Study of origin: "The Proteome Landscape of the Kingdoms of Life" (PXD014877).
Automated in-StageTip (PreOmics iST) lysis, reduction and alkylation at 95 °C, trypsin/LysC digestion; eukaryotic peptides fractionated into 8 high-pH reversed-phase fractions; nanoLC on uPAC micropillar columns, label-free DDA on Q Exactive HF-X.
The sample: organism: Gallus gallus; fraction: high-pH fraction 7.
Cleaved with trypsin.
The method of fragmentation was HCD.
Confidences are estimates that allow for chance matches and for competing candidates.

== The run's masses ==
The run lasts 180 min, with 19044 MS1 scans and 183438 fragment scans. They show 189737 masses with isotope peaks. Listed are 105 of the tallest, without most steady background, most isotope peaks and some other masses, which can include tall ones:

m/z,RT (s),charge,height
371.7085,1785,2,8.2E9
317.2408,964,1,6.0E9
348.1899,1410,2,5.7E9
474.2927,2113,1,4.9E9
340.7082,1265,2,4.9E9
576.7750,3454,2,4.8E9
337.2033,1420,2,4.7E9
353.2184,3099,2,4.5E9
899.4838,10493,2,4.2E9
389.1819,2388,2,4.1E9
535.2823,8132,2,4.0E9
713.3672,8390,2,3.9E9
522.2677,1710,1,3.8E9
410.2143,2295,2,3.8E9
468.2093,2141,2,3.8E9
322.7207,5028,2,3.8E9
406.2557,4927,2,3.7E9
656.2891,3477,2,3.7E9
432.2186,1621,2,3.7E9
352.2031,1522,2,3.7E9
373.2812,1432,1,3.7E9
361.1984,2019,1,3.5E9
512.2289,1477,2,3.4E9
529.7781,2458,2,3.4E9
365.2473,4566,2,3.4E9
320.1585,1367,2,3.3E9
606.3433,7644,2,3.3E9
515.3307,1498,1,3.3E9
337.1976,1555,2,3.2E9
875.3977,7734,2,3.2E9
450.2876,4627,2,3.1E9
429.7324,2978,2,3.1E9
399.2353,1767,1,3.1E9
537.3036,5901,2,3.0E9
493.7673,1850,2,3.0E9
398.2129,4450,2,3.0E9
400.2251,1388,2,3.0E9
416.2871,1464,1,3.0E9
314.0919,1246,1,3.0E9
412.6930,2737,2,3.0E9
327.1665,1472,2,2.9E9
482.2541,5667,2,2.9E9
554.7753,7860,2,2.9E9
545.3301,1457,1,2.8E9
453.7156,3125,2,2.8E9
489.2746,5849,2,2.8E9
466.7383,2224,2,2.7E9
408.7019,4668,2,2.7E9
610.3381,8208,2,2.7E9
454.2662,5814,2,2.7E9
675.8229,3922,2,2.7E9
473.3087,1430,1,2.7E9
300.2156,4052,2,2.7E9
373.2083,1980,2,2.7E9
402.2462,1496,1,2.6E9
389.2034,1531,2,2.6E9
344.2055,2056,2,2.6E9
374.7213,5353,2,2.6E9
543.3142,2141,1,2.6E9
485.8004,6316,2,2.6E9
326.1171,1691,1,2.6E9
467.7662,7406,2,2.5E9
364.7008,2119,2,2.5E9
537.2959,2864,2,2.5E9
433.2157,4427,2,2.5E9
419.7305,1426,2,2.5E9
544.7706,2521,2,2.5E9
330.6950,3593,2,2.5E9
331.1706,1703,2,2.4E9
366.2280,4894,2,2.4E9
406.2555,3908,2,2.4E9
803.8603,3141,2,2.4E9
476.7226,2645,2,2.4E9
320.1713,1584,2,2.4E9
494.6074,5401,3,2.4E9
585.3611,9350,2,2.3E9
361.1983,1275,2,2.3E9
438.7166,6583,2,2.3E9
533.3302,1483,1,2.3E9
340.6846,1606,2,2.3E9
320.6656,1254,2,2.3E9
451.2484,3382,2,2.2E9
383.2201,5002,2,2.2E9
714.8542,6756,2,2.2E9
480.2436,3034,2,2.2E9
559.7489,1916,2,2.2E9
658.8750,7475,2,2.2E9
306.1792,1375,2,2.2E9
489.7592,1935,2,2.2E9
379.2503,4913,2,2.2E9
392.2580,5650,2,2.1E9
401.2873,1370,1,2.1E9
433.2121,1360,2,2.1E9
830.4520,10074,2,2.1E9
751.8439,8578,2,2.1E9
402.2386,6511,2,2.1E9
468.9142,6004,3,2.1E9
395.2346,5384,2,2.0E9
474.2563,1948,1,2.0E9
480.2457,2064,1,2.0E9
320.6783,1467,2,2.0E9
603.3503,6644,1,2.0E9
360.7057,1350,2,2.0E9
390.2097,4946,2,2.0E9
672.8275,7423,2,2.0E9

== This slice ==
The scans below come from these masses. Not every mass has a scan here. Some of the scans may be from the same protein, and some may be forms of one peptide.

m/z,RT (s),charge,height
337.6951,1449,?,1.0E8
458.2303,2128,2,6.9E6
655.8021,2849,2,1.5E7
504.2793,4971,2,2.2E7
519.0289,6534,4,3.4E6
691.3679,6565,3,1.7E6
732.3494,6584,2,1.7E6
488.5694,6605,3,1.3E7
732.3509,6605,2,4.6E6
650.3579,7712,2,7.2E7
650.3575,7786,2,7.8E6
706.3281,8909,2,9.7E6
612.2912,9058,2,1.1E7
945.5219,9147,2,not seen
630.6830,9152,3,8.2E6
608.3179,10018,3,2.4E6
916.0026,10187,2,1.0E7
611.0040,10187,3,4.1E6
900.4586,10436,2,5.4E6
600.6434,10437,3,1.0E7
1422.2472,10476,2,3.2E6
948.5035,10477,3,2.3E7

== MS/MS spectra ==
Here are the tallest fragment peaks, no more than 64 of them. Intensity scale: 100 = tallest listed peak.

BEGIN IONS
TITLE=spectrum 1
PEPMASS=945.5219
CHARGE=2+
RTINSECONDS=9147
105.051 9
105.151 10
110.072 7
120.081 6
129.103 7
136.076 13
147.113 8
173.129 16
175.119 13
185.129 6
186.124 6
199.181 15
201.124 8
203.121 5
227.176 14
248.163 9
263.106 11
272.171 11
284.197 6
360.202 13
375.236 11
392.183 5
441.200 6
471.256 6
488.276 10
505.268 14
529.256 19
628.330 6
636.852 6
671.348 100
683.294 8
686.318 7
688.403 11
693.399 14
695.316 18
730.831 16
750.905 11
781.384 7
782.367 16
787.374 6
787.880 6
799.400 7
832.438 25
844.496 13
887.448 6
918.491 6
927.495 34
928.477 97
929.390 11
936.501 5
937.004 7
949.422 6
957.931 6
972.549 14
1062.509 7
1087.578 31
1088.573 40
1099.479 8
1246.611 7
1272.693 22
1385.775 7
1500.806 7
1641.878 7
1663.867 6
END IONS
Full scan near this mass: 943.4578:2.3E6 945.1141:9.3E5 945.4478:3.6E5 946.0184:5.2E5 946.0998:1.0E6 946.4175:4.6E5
Best candidate: LIYDLK(cam)DQGGELLSLR
Conf.: 0.90
Other possibilities: none
Source protein: histidine--tRNA ligase (HARS1, A0A8V0YJZ5) (or a close relative)
Interpreted peaks:
ion	m/z
y10+ isotope	1088.573
y10+	1087.578
y14++	832.438
y11+	1272.693
a2+	199.181
b4+	505.268
b2+	227.176
y12++	693.399
y9+	972.549
y1+	175.119
y8+	844.496
immonium Y	136.076
y3+	375.236
y13++	750.905
precursor-NH3++	937.004
y12+	1385.775
y13+	1500.806
y11++	636.852
b7+	918.491
y14+	1663.867
internal IYD	392.183

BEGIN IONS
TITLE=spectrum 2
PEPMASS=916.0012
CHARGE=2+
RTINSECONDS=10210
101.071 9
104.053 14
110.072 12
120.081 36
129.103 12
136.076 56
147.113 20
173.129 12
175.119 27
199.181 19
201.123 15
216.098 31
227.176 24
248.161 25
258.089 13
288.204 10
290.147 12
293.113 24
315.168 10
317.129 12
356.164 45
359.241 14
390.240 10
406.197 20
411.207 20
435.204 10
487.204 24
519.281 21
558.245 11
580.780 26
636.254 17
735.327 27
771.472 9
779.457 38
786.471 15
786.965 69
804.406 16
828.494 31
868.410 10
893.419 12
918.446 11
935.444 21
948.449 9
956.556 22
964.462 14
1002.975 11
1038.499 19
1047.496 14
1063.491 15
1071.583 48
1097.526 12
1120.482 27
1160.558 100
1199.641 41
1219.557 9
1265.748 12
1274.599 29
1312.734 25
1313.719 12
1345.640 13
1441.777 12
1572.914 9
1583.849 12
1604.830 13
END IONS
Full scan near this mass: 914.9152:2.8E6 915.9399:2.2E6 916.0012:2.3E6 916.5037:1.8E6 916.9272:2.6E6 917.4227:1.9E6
Best candidate: LIYELQDQGGELLALR
Conf.: 0.99
Other possibilities: none
Source protein: a variant or close relative of histidine--tRNA ligase (HARS1, A0A8V0YJZ5)
Interpreted peaks:
ion	m/z
immonium Y	136.076
y10+	1071.583
y11+	1199.641
y8+	828.494
y1+	175.119
y12+	1312.734
b2+	227.176
y9+	956.556
b4+	519.281
internal IYE	406.197
a2+	199.181
y3+	359.241
y14+	1604.830
y13+	1441.777
y2+	288.204
b3+	390.240
y7+	771.472
immonium Q	101.071

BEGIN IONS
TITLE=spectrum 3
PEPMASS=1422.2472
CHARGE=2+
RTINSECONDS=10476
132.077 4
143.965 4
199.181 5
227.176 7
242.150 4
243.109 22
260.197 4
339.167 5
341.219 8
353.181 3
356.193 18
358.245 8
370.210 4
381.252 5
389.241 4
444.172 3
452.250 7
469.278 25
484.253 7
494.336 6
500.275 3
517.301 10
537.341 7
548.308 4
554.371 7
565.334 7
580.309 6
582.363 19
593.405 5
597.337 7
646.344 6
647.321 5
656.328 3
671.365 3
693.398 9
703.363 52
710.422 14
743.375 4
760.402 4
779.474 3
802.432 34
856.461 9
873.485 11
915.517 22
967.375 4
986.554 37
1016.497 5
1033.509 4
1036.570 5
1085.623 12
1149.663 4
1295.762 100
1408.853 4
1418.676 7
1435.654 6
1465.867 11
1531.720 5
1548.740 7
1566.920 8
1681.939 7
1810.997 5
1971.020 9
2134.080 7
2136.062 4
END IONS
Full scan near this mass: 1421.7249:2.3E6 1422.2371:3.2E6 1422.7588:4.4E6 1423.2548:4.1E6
Best candidate: LLNQLQYC(cam)EDTGIPLVAIVGEQELK
Conf.: 0.99
Other possibilities: none
Source protein: histidine--tRNA ligase (HARS1, A0A8V0YJZ5)
Interpreted peaks:
ion	m/z
y12+	1295.762
y6+	703.363
y9+	986.554
y7+	802.432
b4+	469.278
y8+	915.517
internal NQ	243.109
b5+	582.363
internal LNQ	356.193
b6+	710.422
y10+	1085.623
b7+	873.485
y14+	1465.867
y4+	517.301
b6-NH3+	693.398
y18+	1971.020
b7-NH3+	856.461
b3+	341.219
y15+	1566.920
b4-NH3+	452.250
y19+	2134.080
a5+	554.371
b13+	1548.740
b5-NH3+	565.334
b2+	227.176
internal NQLQ	484.253
y16+	1681.939
y5+	646.344
internal PLVAI	494.336
b12+	1435.654
internal PLVAIV	593.405
internal GIPL	381.252
a2+	199.181
y17+	1810.997
b8-NH3+	1016.497
b13-NH3+	1531.720
internal QL	242.150
y2+	260.197
y13+	1408.853
y3+	389.241
b8+	1033.509
internal QLQ	370.210
y4-NH3+	500.275
internal GEQE	444.172

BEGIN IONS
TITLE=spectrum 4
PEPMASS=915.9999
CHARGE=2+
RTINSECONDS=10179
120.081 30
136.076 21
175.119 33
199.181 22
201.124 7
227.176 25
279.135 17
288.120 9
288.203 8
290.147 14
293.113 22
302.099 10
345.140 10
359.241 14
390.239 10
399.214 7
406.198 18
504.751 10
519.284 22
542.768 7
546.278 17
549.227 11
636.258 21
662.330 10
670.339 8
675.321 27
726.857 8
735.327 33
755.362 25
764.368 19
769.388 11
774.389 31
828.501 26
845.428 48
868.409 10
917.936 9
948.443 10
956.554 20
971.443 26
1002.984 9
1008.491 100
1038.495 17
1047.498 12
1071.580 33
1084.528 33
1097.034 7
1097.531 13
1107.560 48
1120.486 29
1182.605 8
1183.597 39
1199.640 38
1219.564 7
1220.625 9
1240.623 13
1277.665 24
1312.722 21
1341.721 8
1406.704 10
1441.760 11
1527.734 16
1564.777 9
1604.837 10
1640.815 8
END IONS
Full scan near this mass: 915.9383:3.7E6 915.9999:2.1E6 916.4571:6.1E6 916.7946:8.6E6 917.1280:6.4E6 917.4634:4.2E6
Same precursor as scan 2. The peaks in common include that scan's y3+, y8+, y9+, y10+, y11+, y12+, y13+ and y14+.
Best candidate: LIYELQDQGGELLALR
Conf.: 0.99
Other possibilities: none
Source protein: a variant or close relative of histidine--tRNA ligase (HARS1, A0A8V0YJZ5)
Interpreted peaks:
ion	m/z
y11+	1199.640
y1+	175.119
y10+	1071.580
y8+	828.501
b2+	227.176
b4+	519.284
a2+	199.181
y12+	1312.722
immonium Y	136.076
y9+	956.554
internal IYE	406.198
y3+	359.241
y13+	1441.760
y14+	1604.837
b3+	390.239
y11-NH3+	1182.605
y2+	288.203

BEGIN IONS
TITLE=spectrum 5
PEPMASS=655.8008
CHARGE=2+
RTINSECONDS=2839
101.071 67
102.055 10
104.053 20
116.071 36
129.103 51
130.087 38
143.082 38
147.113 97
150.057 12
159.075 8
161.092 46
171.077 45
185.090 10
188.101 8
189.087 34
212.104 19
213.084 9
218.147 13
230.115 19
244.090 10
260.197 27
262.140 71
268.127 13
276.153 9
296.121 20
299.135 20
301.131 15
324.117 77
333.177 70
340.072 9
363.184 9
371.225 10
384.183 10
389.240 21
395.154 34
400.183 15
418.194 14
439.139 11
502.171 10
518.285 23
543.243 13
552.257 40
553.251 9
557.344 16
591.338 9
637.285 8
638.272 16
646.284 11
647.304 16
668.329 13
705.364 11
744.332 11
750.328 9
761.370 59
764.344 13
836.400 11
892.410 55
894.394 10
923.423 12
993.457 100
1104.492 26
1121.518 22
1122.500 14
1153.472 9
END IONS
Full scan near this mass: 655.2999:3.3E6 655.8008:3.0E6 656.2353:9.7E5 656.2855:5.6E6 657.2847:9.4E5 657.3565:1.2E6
Best candidate: STQTMNEEELK with an M+1 precursor
Conf.: 0.99
Other possibilities: none
Source protein: Histone deacetylase 10 (HDAC10, A0A8V0XBW3)
Interpreted peaks:
ion	m/z
y8+	993.457
y1+	147.113
immonium Q	101.071
y6+	761.370
y7+	892.410
y1-H2O+	129.103
a2+	161.092
b2-H2O+	171.077
y9-H2O++	552.257
y1-NH3+	130.087
b2+	189.087
y2+	260.197
y9-NH3+	1104.492
y4+	518.285
y9+	1121.518
y3+	389.240
immonium M	104.053
b3-H2O+	299.135
internal TQ-H2O	212.104
internal TQ	230.115
b4-H2O+	400.183
b4+	418.194
immonium E	102.055

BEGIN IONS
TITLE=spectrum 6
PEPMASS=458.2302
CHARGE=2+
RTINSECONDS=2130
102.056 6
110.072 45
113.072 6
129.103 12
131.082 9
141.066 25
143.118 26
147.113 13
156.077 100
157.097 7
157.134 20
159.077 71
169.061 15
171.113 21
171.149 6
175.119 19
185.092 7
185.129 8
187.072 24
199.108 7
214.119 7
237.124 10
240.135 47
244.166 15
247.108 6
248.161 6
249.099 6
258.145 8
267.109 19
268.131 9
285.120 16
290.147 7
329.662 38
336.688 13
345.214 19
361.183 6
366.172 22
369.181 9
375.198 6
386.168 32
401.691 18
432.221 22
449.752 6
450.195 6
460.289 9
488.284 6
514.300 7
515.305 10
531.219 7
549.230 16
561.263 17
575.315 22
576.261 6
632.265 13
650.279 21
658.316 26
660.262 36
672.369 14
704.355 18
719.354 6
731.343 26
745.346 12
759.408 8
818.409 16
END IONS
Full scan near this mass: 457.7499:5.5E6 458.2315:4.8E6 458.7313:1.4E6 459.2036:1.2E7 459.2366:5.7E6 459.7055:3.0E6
Best candidate: GLSPEAADR
Conf.: 0.98
Other possibilities: none
Source protein: histidine--tRNA ligase (HARS1, A0A8V0YJZ5)
Interpreted peaks:
ion	m/z
b3-H2O+	240.135
y6++	329.662
a2+	143.118
y6+	658.316
y4+	432.221
b2+	171.113
y1+	175.119
y5+	561.263
y7+	745.346
b3+	258.145
y2+	290.147
immonium E	102.056
y3+	361.183

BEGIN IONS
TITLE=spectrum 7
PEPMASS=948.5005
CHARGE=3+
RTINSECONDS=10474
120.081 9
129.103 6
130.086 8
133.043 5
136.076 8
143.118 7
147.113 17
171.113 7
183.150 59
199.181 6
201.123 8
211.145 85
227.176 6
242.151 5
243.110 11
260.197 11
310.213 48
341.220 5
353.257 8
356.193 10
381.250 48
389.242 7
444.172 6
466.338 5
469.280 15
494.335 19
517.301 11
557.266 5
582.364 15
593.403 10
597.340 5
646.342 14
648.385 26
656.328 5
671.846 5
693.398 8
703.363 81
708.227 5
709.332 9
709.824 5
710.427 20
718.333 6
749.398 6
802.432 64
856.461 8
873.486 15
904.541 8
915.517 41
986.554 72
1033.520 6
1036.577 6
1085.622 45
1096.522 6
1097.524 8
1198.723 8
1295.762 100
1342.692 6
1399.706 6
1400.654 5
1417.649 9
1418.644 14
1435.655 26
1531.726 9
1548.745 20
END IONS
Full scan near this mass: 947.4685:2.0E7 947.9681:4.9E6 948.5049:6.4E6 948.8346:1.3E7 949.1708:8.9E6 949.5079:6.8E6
The same neutral mass as scan 3, at another charge and at about the same time. Shared peaks include that scan's y4+, y5+, y6+, y7+, y8+, y9+, y10+ and y12+.
Best candidate: LLNQLQYC(cam)EDTGIPLVAIVGEQELK
Conf.: 0.99
Other possibilities: none
Source protein: histidine--tRNA ligase (HARS1, A0A8V0YJZ5)
Interpreted peaks:
ion	m/z
y12+	1295.762
internal IP	211.145
y6+	703.363
y9+	986.554
y7+	802.432
internal IP-CO	183.150
internal PLV	310.213
internal GIPL	381.250
y10+	1085.622
y8+	915.517
b12+	1435.655
y12++	648.385
b13+	1548.745
b6+	710.427
internal PLVAI	494.335
y1+	147.113
b7+	873.486
b4+	469.280
b5+	582.364
y5+	646.342
b12-NH3+	1418.644
internal NQ	243.110
y4+	517.301
y2+	260.197
internal LNQ	356.193
internal PLVAIV	593.403
b12-H2O+	1417.649
b13-NH3+	1531.726
immonium Y	136.076
b6-NH3+	693.398
y11+	1198.723
b7-NH3+	856.461
y1-NH3+	130.086
internal GI-CO	143.118
y3+	389.242
internal GI	171.113
b8+	1033.520
a2+	199.181
internal GEQE	444.172
y1-H2O+	129.103
b2+	227.176
internal QL	242.151
b3+	341.220
immonium C(cam)	133.043

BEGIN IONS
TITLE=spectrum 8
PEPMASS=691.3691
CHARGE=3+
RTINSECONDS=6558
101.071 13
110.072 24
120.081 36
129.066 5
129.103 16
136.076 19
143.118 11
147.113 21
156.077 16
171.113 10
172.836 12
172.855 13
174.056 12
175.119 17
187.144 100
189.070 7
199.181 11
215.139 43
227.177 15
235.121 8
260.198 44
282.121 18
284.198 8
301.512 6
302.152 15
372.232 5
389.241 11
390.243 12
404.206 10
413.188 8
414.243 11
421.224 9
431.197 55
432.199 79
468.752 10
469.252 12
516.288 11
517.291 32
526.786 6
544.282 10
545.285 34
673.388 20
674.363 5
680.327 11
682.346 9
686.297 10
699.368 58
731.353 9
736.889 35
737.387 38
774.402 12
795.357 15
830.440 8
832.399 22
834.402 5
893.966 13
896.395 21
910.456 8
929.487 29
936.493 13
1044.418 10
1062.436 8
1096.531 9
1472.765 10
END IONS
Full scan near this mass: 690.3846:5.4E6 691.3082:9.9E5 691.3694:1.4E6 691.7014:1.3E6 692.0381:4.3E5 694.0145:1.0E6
Best candidate: TLAGASVPHFGVHVPPTQEK
Conf.: 0.90
Other possibilities: none
Source protein: Histone deacetylase 10 (HDAC10, A0A8V0XBW3)
Interpreted peaks:
ion	m/z
a2+	187.144
y6+	699.368
b2+	215.139
y13++ isotope	737.387
immonium F	120.081
y13++	736.889
y18++	929.487
immonium H	110.072
y1+	147.113
y1-H2O+	129.103
y17++	893.966
immonium Q	101.071
y13+	1472.765
y6-NH3+	682.346

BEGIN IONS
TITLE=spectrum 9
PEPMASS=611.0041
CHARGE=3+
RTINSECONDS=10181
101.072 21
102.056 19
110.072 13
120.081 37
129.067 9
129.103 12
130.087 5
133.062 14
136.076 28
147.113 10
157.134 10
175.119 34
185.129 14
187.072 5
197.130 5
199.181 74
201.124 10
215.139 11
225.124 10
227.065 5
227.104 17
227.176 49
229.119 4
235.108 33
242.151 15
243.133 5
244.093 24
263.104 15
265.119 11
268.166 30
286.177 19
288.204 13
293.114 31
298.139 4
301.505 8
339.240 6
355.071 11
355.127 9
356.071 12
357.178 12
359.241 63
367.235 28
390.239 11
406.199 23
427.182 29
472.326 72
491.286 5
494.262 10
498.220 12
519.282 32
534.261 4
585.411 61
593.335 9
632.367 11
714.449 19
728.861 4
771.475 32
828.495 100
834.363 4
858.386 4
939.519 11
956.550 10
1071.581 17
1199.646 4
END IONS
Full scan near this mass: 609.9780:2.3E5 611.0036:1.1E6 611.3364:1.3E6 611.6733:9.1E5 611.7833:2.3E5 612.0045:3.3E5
Same neutral mass as scan 2, at another charge and at about the same time. Recurring here: scan 2's y1+, y2+, y3+, y7+, y8+, y9+, y10+ and y11+.
Best candidate: LIYELQDQGGELLALR
Conf.: 0.99
Other possibilities: none
Source protein: a variant or close relative of histidine--tRNA ligase (HARS1, A0A8V0YJZ5)
Interpreted peaks:
ion	m/z
y8+	828.495
a2+	199.181
y4+	472.326
y3+	359.241
y5+	585.411
b2+	227.176
y1+	175.119
b4+	519.282
y7+	771.475
internal YE	293.114
immonium Y	136.076
internal QD	244.093
internal IYE	406.199
immonium Q	101.072
immonium E	102.056
y6+	714.449
y10+	1071.581
internal LQ	242.151
internal LA	185.129
y2+	288.204
internal LQD	357.178
internal EL-CO	215.139
y9-NH3+	939.519
internal YE-CO	265.119
b5+	632.367
b3+	390.239
internal EL-H2O	225.124
y9+	956.550
internal LA-CO	157.134
internal GE	187.072
internal EL	243.133
a4+	491.286
y11+	1199.646

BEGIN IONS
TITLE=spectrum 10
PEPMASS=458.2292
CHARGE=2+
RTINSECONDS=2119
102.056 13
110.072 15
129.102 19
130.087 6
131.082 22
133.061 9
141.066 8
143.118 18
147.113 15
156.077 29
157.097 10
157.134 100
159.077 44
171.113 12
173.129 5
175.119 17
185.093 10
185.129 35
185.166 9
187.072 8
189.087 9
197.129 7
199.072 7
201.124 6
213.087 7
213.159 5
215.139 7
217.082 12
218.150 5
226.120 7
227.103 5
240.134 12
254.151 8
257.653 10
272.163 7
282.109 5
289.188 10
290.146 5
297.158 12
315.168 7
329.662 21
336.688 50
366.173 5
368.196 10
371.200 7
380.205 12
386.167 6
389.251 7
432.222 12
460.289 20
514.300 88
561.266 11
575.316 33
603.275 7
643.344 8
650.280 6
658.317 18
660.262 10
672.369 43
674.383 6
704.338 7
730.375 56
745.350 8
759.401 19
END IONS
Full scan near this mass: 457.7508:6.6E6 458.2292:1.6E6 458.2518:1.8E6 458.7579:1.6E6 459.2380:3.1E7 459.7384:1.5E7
The same precursor as scan 6 and at about the same time. The peaks in common include that scan's b2+, y1+, y2+, y4+, y5+, y6+, y6++ and y7+.
Best candidate: GLSPEAADR
Conf.: 0.90
Other possibilities: none
Source protein: histidine--tRNA ligase (HARS1, A0A8V0YJZ5)
Interpreted peaks:
ion	m/z
y6++	329.662
a2+	143.118
y6+	658.317
y1+	175.119
immonium E	102.056
b2+	171.113
y4+	432.222
b3-H2O+	240.134
y5+	561.266
y7+	745.350
y2+	290.146

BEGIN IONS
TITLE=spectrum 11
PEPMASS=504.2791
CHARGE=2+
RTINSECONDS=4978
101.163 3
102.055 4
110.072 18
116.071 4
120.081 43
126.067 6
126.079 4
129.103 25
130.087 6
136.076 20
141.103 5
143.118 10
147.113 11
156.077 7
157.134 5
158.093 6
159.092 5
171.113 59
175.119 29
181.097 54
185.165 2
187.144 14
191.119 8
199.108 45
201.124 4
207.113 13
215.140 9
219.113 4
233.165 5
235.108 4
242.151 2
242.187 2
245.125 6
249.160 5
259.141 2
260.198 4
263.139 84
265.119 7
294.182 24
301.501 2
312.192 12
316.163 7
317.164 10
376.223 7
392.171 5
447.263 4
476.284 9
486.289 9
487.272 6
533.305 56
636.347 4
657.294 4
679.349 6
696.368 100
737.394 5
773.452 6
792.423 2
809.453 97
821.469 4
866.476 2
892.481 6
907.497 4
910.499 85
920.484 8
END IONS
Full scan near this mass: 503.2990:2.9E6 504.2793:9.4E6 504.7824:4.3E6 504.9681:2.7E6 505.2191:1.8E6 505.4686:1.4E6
Best candidate: PTLYGSLTR
Conf.: 0.99
Other possibilities: none
Source protein: Proteasomal ATPase-associated factor 1 (PAAF1, Q5ZK69)
Interpreted peaks:
ion	m/z
y6+	696.368
y7+	809.453
y8+	910.499
a2+	171.113
y5+	533.305
b2-H2O+	181.097
b2+	199.108
y1+	175.119
b3-H2O+	294.182
immonium Y	136.076
internal TL-CO	187.144
b3+	312.192
y4+	476.284
internal TL	215.140
y1-NH3+	158.093
internal SL	201.124
y7-NH3+	792.423
y2-NH3+	259.141

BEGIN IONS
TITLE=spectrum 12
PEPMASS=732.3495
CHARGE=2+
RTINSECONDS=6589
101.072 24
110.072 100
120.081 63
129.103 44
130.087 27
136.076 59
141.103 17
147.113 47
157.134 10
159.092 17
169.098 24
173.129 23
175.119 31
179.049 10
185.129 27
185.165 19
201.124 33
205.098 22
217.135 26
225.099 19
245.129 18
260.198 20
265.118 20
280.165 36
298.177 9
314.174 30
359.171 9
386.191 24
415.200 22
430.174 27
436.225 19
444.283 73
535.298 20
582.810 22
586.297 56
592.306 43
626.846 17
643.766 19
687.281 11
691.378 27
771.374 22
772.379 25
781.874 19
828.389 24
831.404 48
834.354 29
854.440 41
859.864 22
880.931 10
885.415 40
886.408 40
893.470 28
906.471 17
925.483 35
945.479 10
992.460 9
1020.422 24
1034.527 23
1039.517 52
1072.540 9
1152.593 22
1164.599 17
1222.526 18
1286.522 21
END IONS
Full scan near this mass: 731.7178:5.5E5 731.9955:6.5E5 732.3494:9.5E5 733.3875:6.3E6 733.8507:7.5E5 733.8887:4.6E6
Best candidate: YEHQEFWPSLK
Conf.: 0.99
Other possibilities: none
Source protein: Histone deacetylase 10 (HDAC10, A0A8V0XBW3)
Interpreted peaks:
ion	m/z
immonium H	110.072
y4+	444.283
immonium F	120.081
immonium Y	136.076
y9++	586.297
y1+	147.113
y1-H2O+	129.103
internal PSL-H2O	280.165
b6+	834.354
b3+	430.174
y1-NH3+	130.087
b7+	1020.422
immonium Q	101.072
y8+	1034.527
y2+	260.198
a2+	265.118
immonium W	159.092
y7+	906.471
b5+	687.281
internal PSL	298.177

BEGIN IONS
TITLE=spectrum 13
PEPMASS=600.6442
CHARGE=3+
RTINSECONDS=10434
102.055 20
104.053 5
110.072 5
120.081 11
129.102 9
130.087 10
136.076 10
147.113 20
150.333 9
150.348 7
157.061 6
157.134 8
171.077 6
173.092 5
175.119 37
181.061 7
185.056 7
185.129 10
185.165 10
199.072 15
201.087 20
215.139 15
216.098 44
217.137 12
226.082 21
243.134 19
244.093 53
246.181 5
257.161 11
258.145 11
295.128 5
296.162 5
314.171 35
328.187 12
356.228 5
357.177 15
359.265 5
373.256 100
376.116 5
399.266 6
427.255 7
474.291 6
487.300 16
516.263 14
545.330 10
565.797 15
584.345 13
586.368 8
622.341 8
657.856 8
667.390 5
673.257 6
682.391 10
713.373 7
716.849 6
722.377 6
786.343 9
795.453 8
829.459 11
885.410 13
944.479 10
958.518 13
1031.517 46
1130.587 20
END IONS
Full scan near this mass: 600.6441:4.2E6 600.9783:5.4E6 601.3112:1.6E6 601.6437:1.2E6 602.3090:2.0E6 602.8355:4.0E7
Best candidate: NEIEALVSDFHADLVK
Conf.: 0.99
Other possibilities: none
Source protein: Histone deacetylase 10 (HDAC10, A0A8V0XBW3)
Interpreted peaks:
ion	m/z
b2+	244.093
y9+	1031.517
a2+	216.098
internal IEA	314.171
b2-H2O+	226.082
y1+	147.113
y10+	1130.587
immonium E	102.055
internal EA	201.087
internal EI	243.134
b3+	357.177
internal EI-CO	215.139
y10++	565.797
y9++	516.263
internal DLV	328.187
y7+	829.459
immonium F	120.081
y5+	545.330
y6+	682.391
y8+	944.479
y1-NH3+	130.087
internal AL	185.129
y1-H2O+	129.102
internal AL-CO	157.134
y11++	622.341
y12++	657.856
internal IEAL	427.255
y13-H2O++	713.373
y13++	722.377
y4+	474.291
internal IEA-H2O	296.162
y3+	359.265
immonium H	110.072
y2+	246.181
internal EA-CO	173.092
Looks chimeric with: SGLLMEDVYQELHLR/3 at m/z 601.64, with y1+ 175.119, b3+ 258.145, y5+ 667.390, y6+ 795.453, y7+ 958.518

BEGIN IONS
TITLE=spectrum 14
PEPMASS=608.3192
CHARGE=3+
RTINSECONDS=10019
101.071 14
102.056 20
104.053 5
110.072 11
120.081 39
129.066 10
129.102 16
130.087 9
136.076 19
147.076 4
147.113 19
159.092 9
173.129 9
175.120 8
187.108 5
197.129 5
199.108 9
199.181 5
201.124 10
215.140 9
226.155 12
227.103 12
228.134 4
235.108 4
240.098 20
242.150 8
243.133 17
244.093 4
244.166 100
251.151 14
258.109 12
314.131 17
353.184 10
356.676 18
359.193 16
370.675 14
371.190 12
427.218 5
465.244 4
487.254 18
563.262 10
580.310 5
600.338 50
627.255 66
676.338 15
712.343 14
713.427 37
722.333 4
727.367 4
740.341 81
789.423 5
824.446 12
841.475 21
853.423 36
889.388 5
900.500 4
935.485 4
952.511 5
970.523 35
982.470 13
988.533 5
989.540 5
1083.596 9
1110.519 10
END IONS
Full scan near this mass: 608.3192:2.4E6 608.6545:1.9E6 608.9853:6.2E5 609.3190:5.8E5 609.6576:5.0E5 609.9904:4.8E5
Best candidate: LHGGM(ox)DLIEQLLQDPK
Conf.: 0.99
Other possibilities: none
Source protein: histidine--tRNA ligase (HARS1, A0A8V0YJZ5)
Interpreted peaks:
ion	m/z
y2+	244.166
b7+	740.341
b6+	627.255
y5+	600.338
y6+	713.427
b8+	853.423
y8+	970.523
y7+	841.475
immonium E	102.056
internal EQ-H2O	240.098
y1+	147.113
y4+	487.254
internal IE	243.133
b6++	314.131
y3+	359.193
y1-H2O+	129.102
b7++	370.675
a7+	712.343
b2+	251.151
immonium Q	101.071
b9+	982.470
internal EQ	258.109
y7-NH3+	824.446
y2-H2O+	226.155
immonium H	110.072
b10+	1110.519
b6-CH4SO+	563.262
y1-NH3+	130.087
y9+	1083.596
internal IE-CO	215.140
internal QL	242.150
b8++	427.218
immonium M	104.053
b8-CH4SO+	789.423
y8-H2O+	952.511
internal QD	244.093
b7-H2O+	722.333

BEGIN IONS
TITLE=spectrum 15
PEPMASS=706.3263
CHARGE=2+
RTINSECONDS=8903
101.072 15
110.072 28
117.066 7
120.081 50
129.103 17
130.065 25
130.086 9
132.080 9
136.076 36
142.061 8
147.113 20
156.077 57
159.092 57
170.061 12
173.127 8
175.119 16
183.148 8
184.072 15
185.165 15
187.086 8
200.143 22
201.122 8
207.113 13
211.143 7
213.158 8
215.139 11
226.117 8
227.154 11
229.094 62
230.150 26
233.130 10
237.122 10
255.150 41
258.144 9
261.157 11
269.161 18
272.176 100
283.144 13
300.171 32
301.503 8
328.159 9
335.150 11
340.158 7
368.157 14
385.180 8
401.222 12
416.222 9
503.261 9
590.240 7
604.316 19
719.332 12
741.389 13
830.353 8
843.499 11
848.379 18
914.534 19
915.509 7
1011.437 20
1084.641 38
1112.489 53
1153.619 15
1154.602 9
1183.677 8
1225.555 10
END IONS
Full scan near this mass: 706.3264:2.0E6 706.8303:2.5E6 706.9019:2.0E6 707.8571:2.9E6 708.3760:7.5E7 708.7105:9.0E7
Best candidate: WLTYEDTSFLH
Conf.: 0.99
Other possibilities: none
Source protein: Histone deacetylase 10 (HDAC10, A0A8V0XBW3)
Interpreted peaks:
ion	m/z
a2+	272.176
immonium W	159.092
y1+	156.077
y9+	1112.489
immonium F	120.081
immonium Y	136.076
b2+	300.171
immonium H	110.072
y8+	1011.437
y5+	604.316
y2+	269.161
y7+	848.379
y6+	719.332
b3+	401.222
internal LT	215.139
y10+	1225.555
y4+	503.261
y3+	416.222
y7-H2O+	830.353

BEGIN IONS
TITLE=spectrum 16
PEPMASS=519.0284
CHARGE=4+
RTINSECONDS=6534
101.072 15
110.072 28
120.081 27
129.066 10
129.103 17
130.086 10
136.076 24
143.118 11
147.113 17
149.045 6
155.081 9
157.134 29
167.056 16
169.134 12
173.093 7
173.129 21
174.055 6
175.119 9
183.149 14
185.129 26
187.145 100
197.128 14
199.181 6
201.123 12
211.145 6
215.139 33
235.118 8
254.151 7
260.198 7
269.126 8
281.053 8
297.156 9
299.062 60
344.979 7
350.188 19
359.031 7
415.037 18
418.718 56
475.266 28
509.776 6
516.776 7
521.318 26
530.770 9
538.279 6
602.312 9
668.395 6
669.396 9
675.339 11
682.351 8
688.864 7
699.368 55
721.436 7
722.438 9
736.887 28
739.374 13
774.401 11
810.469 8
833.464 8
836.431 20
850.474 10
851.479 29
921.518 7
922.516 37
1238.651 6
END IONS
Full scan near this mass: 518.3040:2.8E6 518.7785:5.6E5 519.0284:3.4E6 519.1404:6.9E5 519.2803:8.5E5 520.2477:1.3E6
Best candidate: TLAGASVPHFGVHVPPTQEK with an M+1 precursor
Conf.: 0.85
Other possibilities: TLAGASVPHFGVVHPPTQEK with an M+1 precursor [0.05]
Two adjacent residues could be the other way round.
Source protein: Histone deacetylase 10 (HDAC10, A0A8V0XBW3)
Interpreted peaks (first sequence):
ion	m/z
a2+	187.145
y6+	699.368
b2+	215.139
immonium H	110.072
y13++	736.887
immonium F	120.081
y6++	350.188
y1+	147.113
y1-H2O+	129.103
immonium Q	101.072
b2-H2O+	197.128
internal PHFGVH	675.339
y1-NH3+	130.086
y5+	602.312
y11+	1238.651
internal PHFGV	538.279

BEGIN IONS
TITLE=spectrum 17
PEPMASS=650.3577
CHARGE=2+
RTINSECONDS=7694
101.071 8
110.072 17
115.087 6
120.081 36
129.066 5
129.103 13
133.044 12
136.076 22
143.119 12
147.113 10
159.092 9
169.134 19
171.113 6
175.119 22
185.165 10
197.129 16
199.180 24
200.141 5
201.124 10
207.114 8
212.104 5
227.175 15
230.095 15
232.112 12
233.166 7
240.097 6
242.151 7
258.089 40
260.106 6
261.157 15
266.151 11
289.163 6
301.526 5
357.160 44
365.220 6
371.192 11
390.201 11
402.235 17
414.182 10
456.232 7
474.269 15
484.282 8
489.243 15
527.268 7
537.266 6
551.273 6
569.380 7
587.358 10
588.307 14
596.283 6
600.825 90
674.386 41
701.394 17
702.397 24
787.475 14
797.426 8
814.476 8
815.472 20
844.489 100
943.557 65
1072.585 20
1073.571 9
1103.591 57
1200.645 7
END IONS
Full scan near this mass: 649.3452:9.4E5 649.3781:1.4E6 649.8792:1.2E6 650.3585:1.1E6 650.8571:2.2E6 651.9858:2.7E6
Best candidate: VPC(cam)VGISIGIER
Conf.: 0.99
Other possibilities: none
Source protein: histidine--tRNA ligase (HARS1, A0A8V0YJZ5)
Interpreted peaks:
ion	m/z
y8+	844.489
y11++	600.825
y9+	943.557
y10+	1103.591
b3+	357.160
y6+	674.386
internal PC(cam)	258.089
y1+	175.119
a2+	169.134
b2+	197.129
y4+	474.269
internal PC(cam)-CO	230.095
y7+	787.475
internal GI-CO	143.119
immonium C(cam)	133.044
internal C(cam)V-CO	232.112
internal IS	201.124
y5+	587.358
internal PC(cam)VG	414.182
b4+	456.232
internal PC(cam)VGI	527.268
y11+	1200.645
internal C(cam)V	260.106
internal GI	171.113
Looks chimeric with: LLEQILVAENR/2 at m/z 649.38, with b2+ 227.175, y2+ 289.163, b4+ 484.282, y4+ 489.243, y5+ 588.307, y6+ 701.394, y7+ 814.476

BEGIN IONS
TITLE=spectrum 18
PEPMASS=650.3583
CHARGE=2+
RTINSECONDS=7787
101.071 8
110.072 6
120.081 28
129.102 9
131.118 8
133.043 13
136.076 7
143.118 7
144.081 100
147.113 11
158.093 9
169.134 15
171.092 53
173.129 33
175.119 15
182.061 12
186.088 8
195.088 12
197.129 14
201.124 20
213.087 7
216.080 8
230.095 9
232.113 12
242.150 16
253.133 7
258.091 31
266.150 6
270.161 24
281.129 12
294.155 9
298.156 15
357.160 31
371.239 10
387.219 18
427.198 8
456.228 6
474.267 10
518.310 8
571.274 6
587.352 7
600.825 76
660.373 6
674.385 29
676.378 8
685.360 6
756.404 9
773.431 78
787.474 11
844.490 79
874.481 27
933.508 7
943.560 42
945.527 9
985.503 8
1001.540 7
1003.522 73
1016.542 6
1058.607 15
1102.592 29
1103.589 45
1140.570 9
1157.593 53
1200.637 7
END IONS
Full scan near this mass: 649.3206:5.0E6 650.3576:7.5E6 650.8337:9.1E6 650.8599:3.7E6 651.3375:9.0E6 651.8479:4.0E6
Same precursor as scan 17, but 2 min later. The peaks in common include scan 17's y5+, y6+, y7+, y8+, y9+, y10+, y11+ and y11++.
Best candidate: VPC(cam)VGISIGIER
Conf.: 0.99
Other possibilities: none
Source protein: histidine--tRNA ligase (HARS1, A0A8V0YJZ5)
Interpreted peaks:
ion	m/z
y8+	844.490
y11++	600.825
y10+	1103.589
y9+	943.560
b3+	357.160
y6+	674.385
a2+	169.134
y1+	175.119
b2+	197.129
immonium C(cam)	133.043
y7+	787.474
y4+	474.267
y1-NH3+	158.093
y5+	587.352
y11+	1200.637
b4+	456.228

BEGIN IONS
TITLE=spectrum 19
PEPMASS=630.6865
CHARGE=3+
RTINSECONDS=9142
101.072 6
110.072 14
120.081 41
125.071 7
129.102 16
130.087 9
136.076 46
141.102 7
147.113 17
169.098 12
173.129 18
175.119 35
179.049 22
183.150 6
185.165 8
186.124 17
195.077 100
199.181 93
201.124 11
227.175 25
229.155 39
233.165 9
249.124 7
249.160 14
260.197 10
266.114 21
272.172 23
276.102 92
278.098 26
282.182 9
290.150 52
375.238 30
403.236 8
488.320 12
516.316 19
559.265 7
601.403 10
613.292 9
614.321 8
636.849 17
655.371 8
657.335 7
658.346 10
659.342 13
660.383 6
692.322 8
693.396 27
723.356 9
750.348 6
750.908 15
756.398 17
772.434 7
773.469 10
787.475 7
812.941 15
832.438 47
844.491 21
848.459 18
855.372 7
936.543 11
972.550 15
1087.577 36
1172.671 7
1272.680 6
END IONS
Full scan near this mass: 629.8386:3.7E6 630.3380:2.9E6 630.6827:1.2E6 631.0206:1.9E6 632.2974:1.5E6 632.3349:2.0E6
Same neutral mass as scan 1, at another charge and at about the same time. Shared peaks include that scan's y8+, y9+, y10+, y11+, y11++, y12++, y13++ and y14++.
Best candidate: LIYDLK(cam)DQGGELLSLR
Conf.: 0.90
Other possibilities: none
Source protein: histidine--tRNA ligase (HARS1, A0A8V0YJZ5) (or a close relative)
Interpreted peaks:
ion	m/z
a2+	199.181
y14++	832.438
immonium Y	136.076
y10+	1087.577
y1+	175.119
y3+	375.238
y12++	693.396
b2+	227.175
y8+	844.491
y11++	636.849
y9+	972.550
y13++	750.908
y4+	488.320
y5+	601.403
y7+	787.475
y11+	1272.680
immonium Q	101.072

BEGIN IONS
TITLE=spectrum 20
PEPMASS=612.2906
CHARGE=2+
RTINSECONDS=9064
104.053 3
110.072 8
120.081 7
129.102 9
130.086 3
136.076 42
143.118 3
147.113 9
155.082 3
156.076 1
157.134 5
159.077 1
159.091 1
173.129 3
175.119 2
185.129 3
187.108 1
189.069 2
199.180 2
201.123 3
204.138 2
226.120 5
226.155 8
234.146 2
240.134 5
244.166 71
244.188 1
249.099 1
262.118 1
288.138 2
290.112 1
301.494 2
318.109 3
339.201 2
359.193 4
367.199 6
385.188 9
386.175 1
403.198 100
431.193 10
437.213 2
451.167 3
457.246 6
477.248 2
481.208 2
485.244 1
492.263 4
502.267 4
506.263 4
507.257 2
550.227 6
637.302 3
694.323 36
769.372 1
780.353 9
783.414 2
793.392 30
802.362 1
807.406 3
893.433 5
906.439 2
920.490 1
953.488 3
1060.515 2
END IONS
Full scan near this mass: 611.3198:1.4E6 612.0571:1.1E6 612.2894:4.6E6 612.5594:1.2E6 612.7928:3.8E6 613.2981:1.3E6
Best candidate: YD(-h2o)GLVGMFDPK
Conf.: 0.85
Other possibilities: none
Source protein: histidine--tRNA ligase (HARS1, A0A8V0YJZ5) (or a close relative)
Interpreted peaks:
ion	m/z
a4+	403.198
y2+	244.166
immonium Y	136.076
y6+	694.323
y7+	793.392
b4+	431.193
y1+	147.113
y1-H2O+	129.102
y2-H2O+	226.155
immonium F	120.081
internal D(-h2o)GLV	367.199
y3+	359.193
y4+	506.263
y1-NH3+	130.086
immonium M	104.053
b3+	318.109
y5+	637.302
internal GMFD	451.167
internal GM	189.069
y10+	1060.515
internal VGM	288.138
a3+	290.112

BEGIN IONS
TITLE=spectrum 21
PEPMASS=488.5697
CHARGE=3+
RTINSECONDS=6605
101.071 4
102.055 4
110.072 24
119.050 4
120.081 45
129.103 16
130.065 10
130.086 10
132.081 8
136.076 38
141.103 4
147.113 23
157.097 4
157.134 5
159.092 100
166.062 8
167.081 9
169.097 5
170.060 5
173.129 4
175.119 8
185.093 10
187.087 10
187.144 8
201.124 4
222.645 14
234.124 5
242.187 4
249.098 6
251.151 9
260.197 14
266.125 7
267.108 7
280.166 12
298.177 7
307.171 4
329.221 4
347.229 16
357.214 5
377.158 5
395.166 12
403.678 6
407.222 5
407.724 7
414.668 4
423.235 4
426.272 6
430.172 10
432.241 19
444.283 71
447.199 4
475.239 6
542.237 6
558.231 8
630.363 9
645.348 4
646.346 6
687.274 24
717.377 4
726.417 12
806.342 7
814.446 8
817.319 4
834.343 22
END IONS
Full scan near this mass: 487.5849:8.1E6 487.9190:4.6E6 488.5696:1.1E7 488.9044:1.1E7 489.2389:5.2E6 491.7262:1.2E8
The same neutral mass as scan 12, at another charge and at about the same time. Shared peaks include scan 12's b3+, b5+, b6+, y1+, y2+ and y4+.
Best candidate: YEHQEFWPSLK
Conf.: 0.99
Other possibilities: none
Source protein: Histone deacetylase 10 (HDAC10, A0A8V0XBW3)
Interpreted peaks:
ion	m/z
immonium W	159.092
y4+	444.283
immonium F	120.081
immonium Y	136.076
b5+	687.274
immonium H	110.072
y1+	147.113
b6+	834.343
y3+	347.229
y1-H2O+	129.103
y2+	260.197
y4++	222.645
internal EHQ	395.166
internal PSL-H2O	280.166
b3+	430.172
internal PS	185.093
y1-NH3+	130.086
internal PS-H2O	167.081
y5+	630.363
b4+	558.231
internal HQ	266.125
internal PSL	298.177
internal EH	267.108
y4-H2O+	426.272
internal EH-H2O	249.098
internal HQEF	542.237
internal EHQ-H2O	377.158
immonium Q	101.071
internal SL-CO	173.129
b6-NH3+	817.319
y3-H2O+	329.221
y2-H2O+	242.187
internal PS-CO	157.097
immonium E	102.055
internal SL	201.124
y5-NH3++	307.171

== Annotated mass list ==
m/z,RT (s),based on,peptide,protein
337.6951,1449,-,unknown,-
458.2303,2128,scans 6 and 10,GLSPEAADR,HARS1
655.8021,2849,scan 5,STQTMNEEELK with an M+1 precursor,HDAC10
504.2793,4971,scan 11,PTLYGSLTR,PAAF1
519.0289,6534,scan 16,TLAGASVPHFGVHVPPTQEK with an M+1 precursor,HDAC10
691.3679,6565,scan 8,TLAGASVPHFGVHVPPTQEK,HDAC10
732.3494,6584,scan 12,YEHQEFWPSLK,HDAC10
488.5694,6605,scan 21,YEHQEFWPSLK,HDAC10
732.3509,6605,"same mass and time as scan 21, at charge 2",YEHQEFWPSLK,HDAC10
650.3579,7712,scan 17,VPC(cam)VGISIGIER,HARS1
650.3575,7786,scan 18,VPC(cam)VGISIGIER,HARS1
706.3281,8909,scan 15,WLTYEDTSFLH,HDAC10
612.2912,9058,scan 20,YD(-h2o)GLVGMFDPK,HARS1 (or a close relative)
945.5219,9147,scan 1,LIYDLK(cam)DQGGELLSLR,HARS1 (or a close relative)
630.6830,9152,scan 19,LIYDLK(cam)DQGGELLSLR,HARS1 (or a close relative)
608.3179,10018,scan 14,LHGGM(ox)DLIEQLLQDPK,HARS1
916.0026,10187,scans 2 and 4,LIYELQDQGGELLALR,a variant or close relative of HARS1
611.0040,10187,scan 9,LIYELQDQGGELLALR,a variant or close relative of HARS1
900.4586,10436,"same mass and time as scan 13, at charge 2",NEIEALVSDFHADLVK,HDAC10
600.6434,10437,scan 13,NEIEALVSDFHADLVK,HDAC10
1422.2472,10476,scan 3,LLNQLQYC(cam)EDTGIPLVAIVGEQELK,HARS1
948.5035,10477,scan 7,LLNQLQYC(cam)EDTGIPLVAIVGEQELK,HARS1

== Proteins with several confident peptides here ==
- Scans 1, 2, 3, 4, 6, 7, 9, 10, 14, 17, 18, 19 and 20: 7 peptides of histidine--tRNA ligase (HARS1, A0A8V0YJZ5) or of its close relatives.
- Scans 5, 8, 12, 13, 15, 16 and 21: 5 peptides of Histone deacetylase 10 (HDAC10, A0A8V0XBW3). These scans cover residues 76-86, 199-209, 358-368, 449-464 and 636-655 of its 681 residues.